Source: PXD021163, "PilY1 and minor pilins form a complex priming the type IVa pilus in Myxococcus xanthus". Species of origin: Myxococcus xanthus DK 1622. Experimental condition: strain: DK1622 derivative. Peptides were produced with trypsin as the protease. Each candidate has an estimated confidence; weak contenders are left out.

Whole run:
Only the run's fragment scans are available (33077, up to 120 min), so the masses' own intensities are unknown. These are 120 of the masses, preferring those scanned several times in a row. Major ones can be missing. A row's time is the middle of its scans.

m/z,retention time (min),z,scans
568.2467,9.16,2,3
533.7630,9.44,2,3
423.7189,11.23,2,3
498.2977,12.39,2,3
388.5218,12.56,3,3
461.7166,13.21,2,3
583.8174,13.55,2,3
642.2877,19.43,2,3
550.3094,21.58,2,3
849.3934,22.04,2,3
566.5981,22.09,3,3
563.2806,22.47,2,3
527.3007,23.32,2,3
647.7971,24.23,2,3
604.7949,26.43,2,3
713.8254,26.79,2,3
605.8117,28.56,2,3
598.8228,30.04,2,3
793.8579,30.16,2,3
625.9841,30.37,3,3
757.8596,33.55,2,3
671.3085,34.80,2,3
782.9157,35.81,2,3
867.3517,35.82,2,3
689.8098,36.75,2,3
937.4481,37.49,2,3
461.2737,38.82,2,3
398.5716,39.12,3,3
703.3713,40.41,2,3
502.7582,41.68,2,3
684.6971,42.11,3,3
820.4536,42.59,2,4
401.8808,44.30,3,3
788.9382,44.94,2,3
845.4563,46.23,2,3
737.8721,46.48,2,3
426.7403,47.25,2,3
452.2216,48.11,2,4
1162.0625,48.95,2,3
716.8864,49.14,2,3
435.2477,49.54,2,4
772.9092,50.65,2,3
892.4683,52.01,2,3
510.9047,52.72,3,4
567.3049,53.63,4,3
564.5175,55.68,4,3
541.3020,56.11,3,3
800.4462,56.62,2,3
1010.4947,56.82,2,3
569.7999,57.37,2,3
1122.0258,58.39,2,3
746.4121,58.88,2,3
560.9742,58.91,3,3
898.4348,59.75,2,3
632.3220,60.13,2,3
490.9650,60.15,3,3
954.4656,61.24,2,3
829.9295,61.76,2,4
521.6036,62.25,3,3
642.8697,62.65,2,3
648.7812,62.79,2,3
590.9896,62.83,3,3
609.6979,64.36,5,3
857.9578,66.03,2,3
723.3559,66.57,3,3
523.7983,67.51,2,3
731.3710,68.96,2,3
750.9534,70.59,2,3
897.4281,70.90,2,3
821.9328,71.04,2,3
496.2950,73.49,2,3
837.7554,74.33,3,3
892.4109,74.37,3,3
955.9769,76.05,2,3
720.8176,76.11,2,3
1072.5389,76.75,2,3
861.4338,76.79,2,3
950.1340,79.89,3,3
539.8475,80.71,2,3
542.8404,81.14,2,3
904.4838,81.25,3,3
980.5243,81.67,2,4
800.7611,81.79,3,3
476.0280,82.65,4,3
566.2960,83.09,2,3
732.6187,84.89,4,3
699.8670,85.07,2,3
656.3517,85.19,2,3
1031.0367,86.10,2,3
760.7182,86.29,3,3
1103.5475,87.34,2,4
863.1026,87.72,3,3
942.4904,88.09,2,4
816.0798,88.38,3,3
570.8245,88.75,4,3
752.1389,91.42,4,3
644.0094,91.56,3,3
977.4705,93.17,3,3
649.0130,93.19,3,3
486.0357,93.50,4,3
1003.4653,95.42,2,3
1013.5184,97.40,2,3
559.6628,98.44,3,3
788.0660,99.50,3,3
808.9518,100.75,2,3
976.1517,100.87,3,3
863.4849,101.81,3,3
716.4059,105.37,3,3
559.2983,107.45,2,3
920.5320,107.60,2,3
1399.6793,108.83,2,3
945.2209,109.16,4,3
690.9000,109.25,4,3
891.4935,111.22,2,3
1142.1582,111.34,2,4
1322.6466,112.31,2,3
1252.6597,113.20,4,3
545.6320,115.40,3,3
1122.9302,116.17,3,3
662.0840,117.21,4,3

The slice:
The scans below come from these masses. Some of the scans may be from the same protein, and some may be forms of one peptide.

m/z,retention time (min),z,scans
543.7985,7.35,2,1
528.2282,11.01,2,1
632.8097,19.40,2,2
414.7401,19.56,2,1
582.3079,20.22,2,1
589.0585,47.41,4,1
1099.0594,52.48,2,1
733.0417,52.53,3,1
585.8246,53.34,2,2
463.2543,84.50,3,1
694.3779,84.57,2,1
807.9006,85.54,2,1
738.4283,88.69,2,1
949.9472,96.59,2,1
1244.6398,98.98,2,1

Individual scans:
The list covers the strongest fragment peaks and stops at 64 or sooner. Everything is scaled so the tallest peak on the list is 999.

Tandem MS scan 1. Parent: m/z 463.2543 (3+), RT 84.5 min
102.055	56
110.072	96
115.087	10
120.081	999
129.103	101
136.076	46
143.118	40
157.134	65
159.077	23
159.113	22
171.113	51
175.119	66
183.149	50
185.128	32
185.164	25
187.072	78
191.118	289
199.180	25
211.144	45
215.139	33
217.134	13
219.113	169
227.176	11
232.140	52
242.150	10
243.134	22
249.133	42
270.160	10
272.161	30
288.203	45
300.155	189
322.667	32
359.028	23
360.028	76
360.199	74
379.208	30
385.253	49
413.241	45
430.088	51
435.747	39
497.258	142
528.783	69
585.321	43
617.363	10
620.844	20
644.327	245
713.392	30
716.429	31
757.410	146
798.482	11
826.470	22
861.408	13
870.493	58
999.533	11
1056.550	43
Interpretation: FALGELLFHQGR (prob. 0.99)
Protein: Tetratricopeptide repeat protein (MXAN_7338, Q1CVX2)
Peak annotations: 120.08: imm F, 191.12: a2, 644.33: y5, 300.16: LGE internal, 219.11: b2, 757.41: y6, 497.26: y4, 110.07: imm H, 187.07: GE internal, 360.20: y3, 528.78: y9^2, 175.12: y1, 157.13: AL-CO internal, 870.49: y7, 102.06: imm E, 232.14: y2, 171.11: LG internal, 413.24: LGEL internal, 585.32: y10^2, 1056.55: y9, 249.13: y4^2, 143.12: LG-CO internal, 435.75: y7^2, 215.14: EL-CO internal, 322.67: y5^2, 185.13: AL internal, 379.21: y6^2, 199.18: LL-CO internal, 159.08: GE-CO internal, 243.13: EL internal, 620.84: y11^2, 227.18: LL internal, 999.53: y8, 242.15: ALG internal

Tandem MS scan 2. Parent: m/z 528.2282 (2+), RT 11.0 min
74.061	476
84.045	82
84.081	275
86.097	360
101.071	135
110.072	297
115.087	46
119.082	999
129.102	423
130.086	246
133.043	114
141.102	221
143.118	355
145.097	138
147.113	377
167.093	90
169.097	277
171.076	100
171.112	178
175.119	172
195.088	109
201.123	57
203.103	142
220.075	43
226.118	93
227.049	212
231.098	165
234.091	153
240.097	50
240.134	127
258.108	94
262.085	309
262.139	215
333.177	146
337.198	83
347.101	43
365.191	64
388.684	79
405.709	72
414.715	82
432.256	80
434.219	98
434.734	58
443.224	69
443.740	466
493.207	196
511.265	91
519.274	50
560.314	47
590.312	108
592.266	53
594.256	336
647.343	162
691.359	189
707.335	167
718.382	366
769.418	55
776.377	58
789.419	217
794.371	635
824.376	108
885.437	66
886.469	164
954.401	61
Interpretation: TC[Carbamidomethyl]SLTC[Carbamidomethyl]GEK (prob. 0.99)
Protein: Lipoprotein (MXAN_6185, Q1CZ57)
Peak annotations: 794.37: y7, 74.06: a1, 129.10: y1-H2O, 147.11: y1, 86.10: imm L/I, 594.26: y5, 262.09: b2, 84.08: imm K-NH3, 130.09: y1-NH3, 493.21: y4, 707.34: y6, 234.09: a2, 333.18: y3, 133.04: imm C(cam), 84.05: imm E-H2O, 388.68: y7-H2O^2, 954.40: y8, 347.10: C[Carbamidomethyl]GE internal

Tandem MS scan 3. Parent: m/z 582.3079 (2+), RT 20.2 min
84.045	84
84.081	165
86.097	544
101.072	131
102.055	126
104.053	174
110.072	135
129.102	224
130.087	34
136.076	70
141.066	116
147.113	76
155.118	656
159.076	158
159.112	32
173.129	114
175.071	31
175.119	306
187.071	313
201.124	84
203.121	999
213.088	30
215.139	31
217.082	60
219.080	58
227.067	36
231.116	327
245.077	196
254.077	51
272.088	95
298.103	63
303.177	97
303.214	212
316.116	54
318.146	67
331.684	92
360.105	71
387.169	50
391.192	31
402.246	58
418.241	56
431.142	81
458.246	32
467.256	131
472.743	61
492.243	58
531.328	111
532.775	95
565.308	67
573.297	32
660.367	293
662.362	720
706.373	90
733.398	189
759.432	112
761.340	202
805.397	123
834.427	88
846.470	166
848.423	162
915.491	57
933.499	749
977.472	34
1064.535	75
Interpretation: VMSSVEIDRK (prob. 0.99)
Protein: Lipoprotein (MXAN_6185, Q1CZ57)
Peak annotations: 203.12: a2, 933.50: y8, 86.10: imm L/I, 231.12: b2, 660.37: y5, 129.10: y1-H2O, 303.21: y2, 104.05: imm M, 846.47: y7, 84.08: imm K-NH3, 467.26: y8^2, 102.06: imm E, 759.43: y6, 531.33: y4, 532.78: y9^2, 84.05: imm E-H2O, 147.11: y1, 1064.54: y9, 318.15: b3, 219.08: MS internal, 915.49: y8-H2O, 418.24: y3, 387.17: b4-H2O, 130.09: y1-NH3, 573.30: precursor-H2O^2, 458.25: y8-H2O^2, 175.07: SS internal
Likely interfering peptide: ADEDAPYVQR [z=2] - 175.12: y1, 187.07: b2, 303.18: y2, 316.12: b3, 402.25: y3, 431.14: b4, 565.31: y4, 662.36: y5, 733.40: y6, 848.42: y7, 977.47: y8

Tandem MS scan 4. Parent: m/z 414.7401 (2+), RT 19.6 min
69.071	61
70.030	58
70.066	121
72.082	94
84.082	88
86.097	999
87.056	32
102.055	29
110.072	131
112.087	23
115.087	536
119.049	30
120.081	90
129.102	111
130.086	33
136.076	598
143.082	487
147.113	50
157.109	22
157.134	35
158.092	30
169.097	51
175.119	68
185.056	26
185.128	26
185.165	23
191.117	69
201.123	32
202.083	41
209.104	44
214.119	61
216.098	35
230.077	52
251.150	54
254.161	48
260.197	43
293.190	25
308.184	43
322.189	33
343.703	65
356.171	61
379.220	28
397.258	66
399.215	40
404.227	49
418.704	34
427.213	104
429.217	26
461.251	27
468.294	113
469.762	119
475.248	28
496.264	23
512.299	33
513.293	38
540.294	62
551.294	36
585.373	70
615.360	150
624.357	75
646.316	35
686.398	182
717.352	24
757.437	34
Interpretation: AAAFAHLK (prob. 0.99)
Protein: WGR domain protein (MXAN_2892, Q1D8C0)
Peak annotations: 86.10: imm L/I, 115.09: a2, 143.08: b2, 686.40: y6, 615.36: y5, 110.07: imm H, 468.29: y4, 129.10: y1-H2O, 120.08: imm F, 84.08: imm K-NH3, 397.26: y3, 343.70: y6^2, 214.12: b3, 356.17: FAH internal, 251.15: HL internal, 147.11: y1, 209.10: AH internal, 260.20: y2, 308.18: y5^2, 757.44: y7, 322.19: AHL internal, 130.09: y1-NH3, 379.22: y7^2

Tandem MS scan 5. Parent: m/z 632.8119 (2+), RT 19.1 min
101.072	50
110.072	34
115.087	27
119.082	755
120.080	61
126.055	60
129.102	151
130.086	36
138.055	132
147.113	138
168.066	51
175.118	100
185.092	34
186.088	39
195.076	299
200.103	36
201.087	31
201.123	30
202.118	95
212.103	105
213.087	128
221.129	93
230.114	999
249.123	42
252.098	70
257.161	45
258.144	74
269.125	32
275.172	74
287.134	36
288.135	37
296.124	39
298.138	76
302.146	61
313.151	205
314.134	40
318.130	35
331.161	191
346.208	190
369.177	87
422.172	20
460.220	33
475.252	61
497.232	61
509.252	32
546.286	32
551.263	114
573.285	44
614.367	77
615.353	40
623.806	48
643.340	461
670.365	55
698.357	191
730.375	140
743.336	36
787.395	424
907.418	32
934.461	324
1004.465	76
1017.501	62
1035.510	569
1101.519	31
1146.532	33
Interpretation: TQTFGSPAEAQK (prob. 0.99)
Protein: WGR domain protein (MXAN_2892, Q1D8C0)
Peak annotations: 230.11: b2, 1035.51: y10, 643.34: y6, 787.40: y8, 934.46: y9, 313.15: b3-H2O, 331.16: b3, 346.21: y3, 129.10: y1-H2O, 730.38: y7, 147.11: y1, 213.09: b2-NH3, 212.10: b2-H2O, 202.12: a2, 221.13: TF-CO internal, 369.18: PAEA internal, 298.14: PAE internal, 258.14: y2-NH3, 275.17: y2, 1017.50: y10-H2O, 497.23: PAEAQ internal, 120.08: imm F, 475.25: y4, 101.07: imm Q, 623.81: precursor-H2O^2, 257.16: y2-H2O, 573.29: y11-H2O^2, 249.12: TF internal, 314.13: b3-NH3, 200.10: AQ internal, 130.09: y1-NH3, 185.09: SP internal, 460.22: b4-H2O, 1146.53: y11-NH3, 509.25: y10-H2O^2, 546.29: y5, 201.09: AE internal

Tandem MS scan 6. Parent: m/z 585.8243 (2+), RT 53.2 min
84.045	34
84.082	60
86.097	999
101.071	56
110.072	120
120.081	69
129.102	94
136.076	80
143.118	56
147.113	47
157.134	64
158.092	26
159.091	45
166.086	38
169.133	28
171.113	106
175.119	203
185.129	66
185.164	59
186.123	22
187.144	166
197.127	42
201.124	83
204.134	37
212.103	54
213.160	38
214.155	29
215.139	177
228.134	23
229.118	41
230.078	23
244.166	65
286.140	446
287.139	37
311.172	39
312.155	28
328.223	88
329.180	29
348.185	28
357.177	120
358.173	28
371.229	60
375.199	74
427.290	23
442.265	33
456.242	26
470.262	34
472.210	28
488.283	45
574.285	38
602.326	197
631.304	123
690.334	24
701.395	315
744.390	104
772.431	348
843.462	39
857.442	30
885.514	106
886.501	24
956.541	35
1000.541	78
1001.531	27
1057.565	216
Interpretation: IGDLAVNIAER (prob. 0.90)
Protein: Phosphate-specific transport system accessory protein PhoU (phoU, Q1D319)
Peak annotations: 86.10: imm L/I, 286.14: b3, 772.43: y7, 701.40: y6, 1057.57: y10, 175.12: y1, 602.33: y5, 357.18: GDLA internal, 885.51: y8, 171.11: b2, 201.12: DL-CO internal, 1000.54: y9, 375.20: y3, 185.13: LA internal, 157.13: LA-CO internal, 143.12: a2, 488.28: y4, 229.12: DL internal, 470.26: b5, 84.05: imm E-H2O, 442.27: a5, 358.17: y3-NH3, 158.09: y1-NH3, 228.13: NI internal

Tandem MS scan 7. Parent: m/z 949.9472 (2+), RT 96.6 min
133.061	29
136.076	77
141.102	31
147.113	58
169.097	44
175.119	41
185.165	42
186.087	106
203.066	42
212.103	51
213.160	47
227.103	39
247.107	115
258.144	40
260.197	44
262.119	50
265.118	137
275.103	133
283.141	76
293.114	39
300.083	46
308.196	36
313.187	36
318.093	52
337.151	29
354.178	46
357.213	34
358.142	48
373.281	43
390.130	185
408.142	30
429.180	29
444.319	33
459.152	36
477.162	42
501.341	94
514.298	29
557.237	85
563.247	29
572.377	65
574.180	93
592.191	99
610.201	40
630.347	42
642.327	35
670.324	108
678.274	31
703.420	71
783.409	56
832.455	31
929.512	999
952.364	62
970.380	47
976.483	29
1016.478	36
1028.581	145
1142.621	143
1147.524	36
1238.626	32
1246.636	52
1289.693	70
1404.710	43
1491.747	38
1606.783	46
Interpretation: EYDSDFNVPEMAGALLK (prob. 0.99)
Protein: WGR domain protein (MXAN_2892, Q1D8C0)
Peak annotations: 929.51: y9, 390.13: b3-H2O, 1028.58: y10, 1142.62: y11, 265.12: a2, 275.10: b2-H2O, 592.19: b5-H2O, 501.34: y5, 557.24: PEMAGA internal, 136.08: imm Y, 703.42: y7, 1289.69: y12, 572.38: y6, 952.36: b8-H2O, 147.11: y1, 318.09: DSD internal, 262.12: FN internal, 358.14: PEM internal, 970.38: b8, 1606.78: y15, 300.08: DSD-H2O internal, 260.20: y2, 1404.71: y13, 373.28: y3, 203.07: DS internal, 477.16: b4-H2O, 610.20: b5, 293.11: b2, 227.10: PE internal, 1491.75: y14, 313.19: AGAL internal, 444.32: y4, 832.46: y8, 408.14: b3, 429.18: PEMA internal

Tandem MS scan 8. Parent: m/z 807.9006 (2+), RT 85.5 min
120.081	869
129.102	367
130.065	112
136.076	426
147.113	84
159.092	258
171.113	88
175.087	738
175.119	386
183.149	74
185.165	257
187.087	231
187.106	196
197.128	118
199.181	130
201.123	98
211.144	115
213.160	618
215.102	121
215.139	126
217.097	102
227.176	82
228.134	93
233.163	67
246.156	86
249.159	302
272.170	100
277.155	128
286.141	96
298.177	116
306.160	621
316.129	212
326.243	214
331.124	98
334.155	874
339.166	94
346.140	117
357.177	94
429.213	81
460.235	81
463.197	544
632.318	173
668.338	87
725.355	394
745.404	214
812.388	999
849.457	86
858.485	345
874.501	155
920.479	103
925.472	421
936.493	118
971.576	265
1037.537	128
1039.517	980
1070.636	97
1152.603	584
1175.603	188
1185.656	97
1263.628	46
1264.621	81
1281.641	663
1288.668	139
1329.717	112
Interpretation: FWEINLSGSSFTAR (prob. 0.99)
Protein: WGR domain protein (MXAN_2892, Q1D8C0)
Peak annotations: 812.39: y8, 1039.52: y10, 334.16: b2, 120.08: imm F, 1281.64: y12, 306.16: a2, 1152.60: y11, 463.20: b3, 925.47: y9, 725.36: y7, 175.12: y1, 159.09: imm W, 316.13: WE internal, 632.32: y12-H2O^2, 201.12: LS internal, 339.17: EIN-H2O internal, 357.18: EIN internal, 228.13: IN internal, 668.34: y6, 246.16: y2, 1264.62: y12-NH3, 429.21: WEI internal, 1263.63: y12-H2O

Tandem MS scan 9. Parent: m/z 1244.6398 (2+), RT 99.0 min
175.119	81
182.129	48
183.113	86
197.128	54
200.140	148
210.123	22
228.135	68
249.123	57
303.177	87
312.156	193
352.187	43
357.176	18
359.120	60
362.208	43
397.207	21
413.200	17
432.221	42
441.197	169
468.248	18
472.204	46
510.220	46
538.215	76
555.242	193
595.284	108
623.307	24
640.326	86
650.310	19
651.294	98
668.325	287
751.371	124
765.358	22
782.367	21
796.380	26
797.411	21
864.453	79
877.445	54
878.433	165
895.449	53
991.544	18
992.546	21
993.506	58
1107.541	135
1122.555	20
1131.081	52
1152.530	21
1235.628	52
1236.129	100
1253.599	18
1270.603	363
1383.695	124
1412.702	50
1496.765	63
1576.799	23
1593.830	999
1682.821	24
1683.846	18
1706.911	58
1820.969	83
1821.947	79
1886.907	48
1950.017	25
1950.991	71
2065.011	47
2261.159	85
Interpretation: QVPVDENLPLIYNELGVYEGAR (prob. 0.99)
Protein: Lipoprotein (MXAN_6185, Q1CZ57)
Peak annotations: 1593.83: y14, 1270.60: y11, 668.33: b6, 312.16: PVD internal, 555.24: PVDEN internal, 441.20: PVDE internal, 878.43: b8-NH3, 200.14: a2, 1107.54: y10, 751.37: y7, 1383.70: y12, 595.28: y5, 1236.13: precursor-NH3^2, 651.29: b6-NH3, 303.18: y3, 640.33: a6, 2261.16: y20, 1820.97: y16, 175.12: y1, 864.45: y8, 228.14: b2, 1496.77: y13, 359.12: DEN internal, 1706.91: y15, 993.51: y9, 877.45: b8-H2O, 197.13: VP internal, 895.45: b8, 1131.08: y20^2, 1235.63: precursor-H2O^2, 2065.01: y18, 472.20: DENL internal, 432.22: y4, 1950.02: y17, 1576.80: y14-NH3, 210.12: b2-H2O, 782.37: b7, 797.41: y14^2, 1122.56: y20-NH3^2, 650.31: b6-H2O, 1253.60: y11-NH3, 357.18: ENL internal

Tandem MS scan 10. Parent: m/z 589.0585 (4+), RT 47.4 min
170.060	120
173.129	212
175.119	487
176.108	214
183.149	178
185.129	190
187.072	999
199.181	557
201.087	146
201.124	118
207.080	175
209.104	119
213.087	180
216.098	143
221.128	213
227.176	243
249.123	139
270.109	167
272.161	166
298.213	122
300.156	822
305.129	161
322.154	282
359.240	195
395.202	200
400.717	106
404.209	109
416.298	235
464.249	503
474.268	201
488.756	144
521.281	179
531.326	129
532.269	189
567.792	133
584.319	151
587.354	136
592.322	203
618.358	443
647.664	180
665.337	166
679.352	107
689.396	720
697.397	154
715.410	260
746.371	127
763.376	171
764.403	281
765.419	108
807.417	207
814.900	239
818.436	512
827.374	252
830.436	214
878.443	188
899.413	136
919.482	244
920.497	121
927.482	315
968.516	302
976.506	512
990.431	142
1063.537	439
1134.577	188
Interpretation: GELIAIQHAASQASGTEASDLKR (prob. 0.99)
Protein: WGR domain protein (MXAN_2892, Q1D8C0)
Peak annotations: 187.07: b2, 300.16: b3, 689.40: y6, 199.18: LI-CO internal, 976.51: y9, 818.44: y7, 175.12: y1, 618.36: y5, 1063.54: y10, 919.48: y8, 227.18: LI internal, 814.90: y16^2, 416.30: y3, 185.13: IA internal, 532.27: y10^2, 1134.58: y11, 647.66: y19^3, 272.16: a3, 201.09: EA internal, 488.76: y9^2, 216.10: SQ internal, 567.79: y11^2, 531.33: y4, 746.37: y15^2, 298.21: LIA internal, 209.10: HA internal, 400.72: y7-H2O^2

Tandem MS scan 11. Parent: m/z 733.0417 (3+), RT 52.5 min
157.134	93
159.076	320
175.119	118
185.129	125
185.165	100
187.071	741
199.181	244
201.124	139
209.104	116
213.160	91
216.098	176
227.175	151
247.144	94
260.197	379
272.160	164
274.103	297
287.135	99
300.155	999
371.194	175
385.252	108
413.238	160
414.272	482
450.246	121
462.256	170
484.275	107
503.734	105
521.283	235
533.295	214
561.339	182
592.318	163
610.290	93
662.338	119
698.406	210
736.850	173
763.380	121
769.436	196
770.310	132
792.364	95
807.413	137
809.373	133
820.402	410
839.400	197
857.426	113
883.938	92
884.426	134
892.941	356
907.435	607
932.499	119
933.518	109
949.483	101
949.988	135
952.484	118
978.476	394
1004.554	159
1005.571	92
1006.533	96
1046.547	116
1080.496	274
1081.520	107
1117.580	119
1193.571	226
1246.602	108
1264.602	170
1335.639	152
Against scan 10, the neutral mass is about 156.10 Da lighter. The peaks in common include scan 10's b2 and b3. Moved by the same mass: scan 10's y3 to 260.20 (y2 here), y5 to 462.26 (y4 here), y6 to 533.30 (y5 here), y7 to 662.34 (y6 here), y8 to 763.38 (y7 here).
Interpretation: GELIAIQHAASQASGTEASDLK (prob. 0.99)
Protein: WGR domain protein (MXAN_2892, Q1D8C0)
Peak annotations: 300.16: b3, 187.07: b2, 907.44: y9, 820.40: y8, 978.48: y10, 260.20: y2, 892.94: y18^2, 159.08: a2, 274.10: ASD internal, 199.18: LI-CO internal, 1193.57: y12, 533.30: y5, 216.10: SQ internal, 736.85: y15^2, 462.26: y4, 1264.60: y13, 272.16: a3, 413.24: b4, 1004.55: b10, 1335.64: y14, 227.18: LI internal, 949.99: y19^2 M+1, 884.43: y18-NH3^2, 185.13: IA internal, 450.25: AIQH internal, 763.38: y7, 662.34: y6, 209.10: HA internal, 857.43: y17^2, 933.52: b9, 1246.60: y13-H2O, 484.28: b5, 949.48: y19^2, 287.14: ASQ internal, 792.36: y16-NH3^2, 157.13: IA-CO internal, 883.94: y18-H2O^2

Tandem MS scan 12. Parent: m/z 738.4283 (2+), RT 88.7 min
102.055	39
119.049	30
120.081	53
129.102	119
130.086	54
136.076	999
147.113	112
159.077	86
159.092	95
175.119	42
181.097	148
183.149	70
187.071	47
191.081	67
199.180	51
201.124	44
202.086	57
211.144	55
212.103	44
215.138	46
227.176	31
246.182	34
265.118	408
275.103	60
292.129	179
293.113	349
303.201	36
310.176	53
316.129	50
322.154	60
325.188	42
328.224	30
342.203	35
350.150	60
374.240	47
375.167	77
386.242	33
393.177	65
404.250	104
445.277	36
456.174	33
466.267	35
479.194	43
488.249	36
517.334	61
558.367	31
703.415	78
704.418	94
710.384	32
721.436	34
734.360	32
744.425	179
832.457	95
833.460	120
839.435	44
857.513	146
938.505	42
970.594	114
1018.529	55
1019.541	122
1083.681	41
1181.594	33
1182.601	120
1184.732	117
Interpretation: YQTLLLGELAAGVK (prob. 0.99)
Protein: WGR domain protein (MXAN_2892, Q1D8C0)
Peak annotations: 136.08: imm Y, 744.43: y8, 292.13: b2, 857.51: y9, 129.10: y1-H2O, 1184.73: y12, 970.59: y10, 147.11: y1, 159.08: GE-CO internal, 375.17: b3-H2O, 393.18: b3, 275.10: b2-NH3, 130.09: y1-NH3, 199.18: LL-CO internal, 187.07: GE internal, 374.24: y4, 215.14: TL internal, 1083.68: y11, 102.06: imm E, 445.28: y5, 488.25: b4-H2O, 303.20: y3, 246.18: y2, 558.37: y6, 227.18: LL internal, 328.22: TLL internal

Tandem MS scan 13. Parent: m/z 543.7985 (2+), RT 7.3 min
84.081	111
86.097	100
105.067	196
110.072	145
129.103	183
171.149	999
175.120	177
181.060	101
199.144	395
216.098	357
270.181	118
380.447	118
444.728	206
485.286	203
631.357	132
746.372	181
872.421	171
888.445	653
Interpretation: VVAADKDVNR (prob. 0.99)
Protein: Phosphate-specific transport system accessory protein PhoU (phoU, Q1D319)
Peak annotations: 171.15: a2, 888.45: y8, 199.14: b2, 444.73: y8^2, 746.37: y6, 175.12: y1, 631.36: y5, 270.18: b3, 84.08: imm K-NH3

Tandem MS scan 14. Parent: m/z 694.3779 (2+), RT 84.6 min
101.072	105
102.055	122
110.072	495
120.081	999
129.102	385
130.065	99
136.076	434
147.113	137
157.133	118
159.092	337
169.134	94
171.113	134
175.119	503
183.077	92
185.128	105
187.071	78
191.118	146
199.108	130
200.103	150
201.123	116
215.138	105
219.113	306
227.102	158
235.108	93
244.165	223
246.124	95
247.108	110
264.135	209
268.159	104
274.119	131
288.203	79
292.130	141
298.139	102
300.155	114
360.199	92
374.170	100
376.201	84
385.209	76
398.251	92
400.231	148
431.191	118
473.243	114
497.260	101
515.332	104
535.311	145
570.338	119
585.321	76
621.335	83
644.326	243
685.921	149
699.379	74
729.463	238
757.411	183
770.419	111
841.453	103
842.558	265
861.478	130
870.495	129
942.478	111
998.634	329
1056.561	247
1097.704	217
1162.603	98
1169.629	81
Same neutral mass as scan 1, in a different charge state and at about the same time. Shared peaks include that scan's y1, y3, y4, y5, y6, y7, y9 and y10^2.
Interpretation: FALGELLFHQGR (prob. 0.99)
Protein: Tetratricopeptide repeat protein (MXAN_7338, Q1CVX2)
Peak annotations: 120.08: imm F, 175.12: y1, 110.07: imm H, 219.11: b2, 1056.56: y9, 644.33: y5, 757.41: y6, 191.12: a2, 870.50: y7, 102.06: imm E, 300.16: LGE internal, 101.07: imm Q, 497.26: y4, 360.20: y3, 585.32: y10^2

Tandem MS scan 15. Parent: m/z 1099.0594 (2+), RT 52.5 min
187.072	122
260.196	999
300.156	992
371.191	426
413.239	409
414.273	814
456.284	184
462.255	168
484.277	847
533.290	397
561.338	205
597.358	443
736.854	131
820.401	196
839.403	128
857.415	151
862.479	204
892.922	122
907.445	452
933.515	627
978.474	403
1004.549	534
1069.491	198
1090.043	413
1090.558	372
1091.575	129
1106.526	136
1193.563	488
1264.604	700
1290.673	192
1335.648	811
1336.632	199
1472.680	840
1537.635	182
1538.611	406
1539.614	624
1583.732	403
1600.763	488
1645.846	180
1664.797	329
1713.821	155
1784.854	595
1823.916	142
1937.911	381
Same neutral mass as scan 11, at another charge and at about the same time. Shared peaks include that scan's y8, y9, y10, y12, y13, y14, y15^2 and y17^2.
Interpretation: GELIAIQHAASQASGTEASDLK (prob. 0.99)
Protein: WGR domain protein (MXAN_2892, Q1D8C0)
Peak annotations: 260.20: y2, 300.16: b3, 484.28: b5, 1472.68: y15, 1335.65: y14, 1264.60: y13, 933.52: b9, 1784.85: y18, 1004.55: b10, 1193.56: y12, 1600.76: y16, 907.45: y9, 597.36: b6, 1090.04: precursor-H2O^2, 413.24: b4, 1583.73: y16-NH3, 978.47: y10, 533.29: y5, 1937.91: b20, 1090.56: precursor-NH3^2, 1664.80: b17, 862.48: b8, 820.40: y8, 1290.67: b13, 456.28: a5, 462.26: y4, 1713.82: y17, 857.42: y17^2, 1106.53: y11, 736.85: y15^2, 1091.58: b11, 187.07: b2

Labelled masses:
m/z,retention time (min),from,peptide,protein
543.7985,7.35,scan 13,VVAADKDVNR,phoU
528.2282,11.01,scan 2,TC[Carbamidomethyl]SLTC[Carbamidomethyl]GEK,Lipoprotein (Q1CZ57)
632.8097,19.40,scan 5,TQTFGSPAEAQK,WGR domain protein (Q1D8C0)
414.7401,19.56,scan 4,AAAFAHLK,WGR domain protein (Q1D8C0)
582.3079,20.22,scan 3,VMSSVEIDRK,Lipoprotein (Q1CZ57)
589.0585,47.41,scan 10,GELIAIQHAASQASGTEASDLKR,WGR domain protein (Q1D8C0)
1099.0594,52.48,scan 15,GELIAIQHAASQASGTEASDLK,WGR domain protein (Q1D8C0)
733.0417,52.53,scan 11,GELIAIQHAASQASGTEASDLK,WGR domain protein (Q1D8C0)
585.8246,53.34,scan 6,IGDLAVNIAER,phoU
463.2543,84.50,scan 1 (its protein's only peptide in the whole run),FALGELLFHQGR,Tetratricopeptide repeat protein (Q1CVX2) (rests on one peptide)
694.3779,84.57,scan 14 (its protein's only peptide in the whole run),FALGELLFHQGR,Tetratricopeptide repeat protein (Q1CVX2) (rests on one peptide)
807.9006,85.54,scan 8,FWEINLSGSSFTAR,WGR domain protein (Q1D8C0)
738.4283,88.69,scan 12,YQTLLLGELAAGVK,WGR domain protein (Q1D8C0)
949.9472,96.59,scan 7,EYDSDFNVPEMAGALLK,WGR domain protein (Q1D8C0)
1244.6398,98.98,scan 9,QVPVDENLPLIYNELGVYEGAR,Lipoprotein (Q1CZ57)

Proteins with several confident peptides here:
- Scans 2, 3 and 9: 3 peptides of Lipoprotein (MXAN_6185, Q1CZ57). These scans cover residues 111-120, 123-131 and 245-266 of its 274 residues.
- Scans 4, 5, 7, 8, 10, 11, 12 and 15: 7 peptides of WGR domain protein (MXAN_2892, Q1D8C0). These scans cover residues 14-27, 39-50, 118-140, 149-162, 184-200 and 401-408 of its 451 residues.
- Scans 6 and 13: 2 peptides of Phosphate-specific transport system accessory protein PhoU (phoU, Q1D319). These scans cover residues 50-59 and 98-108 of its 228 residues.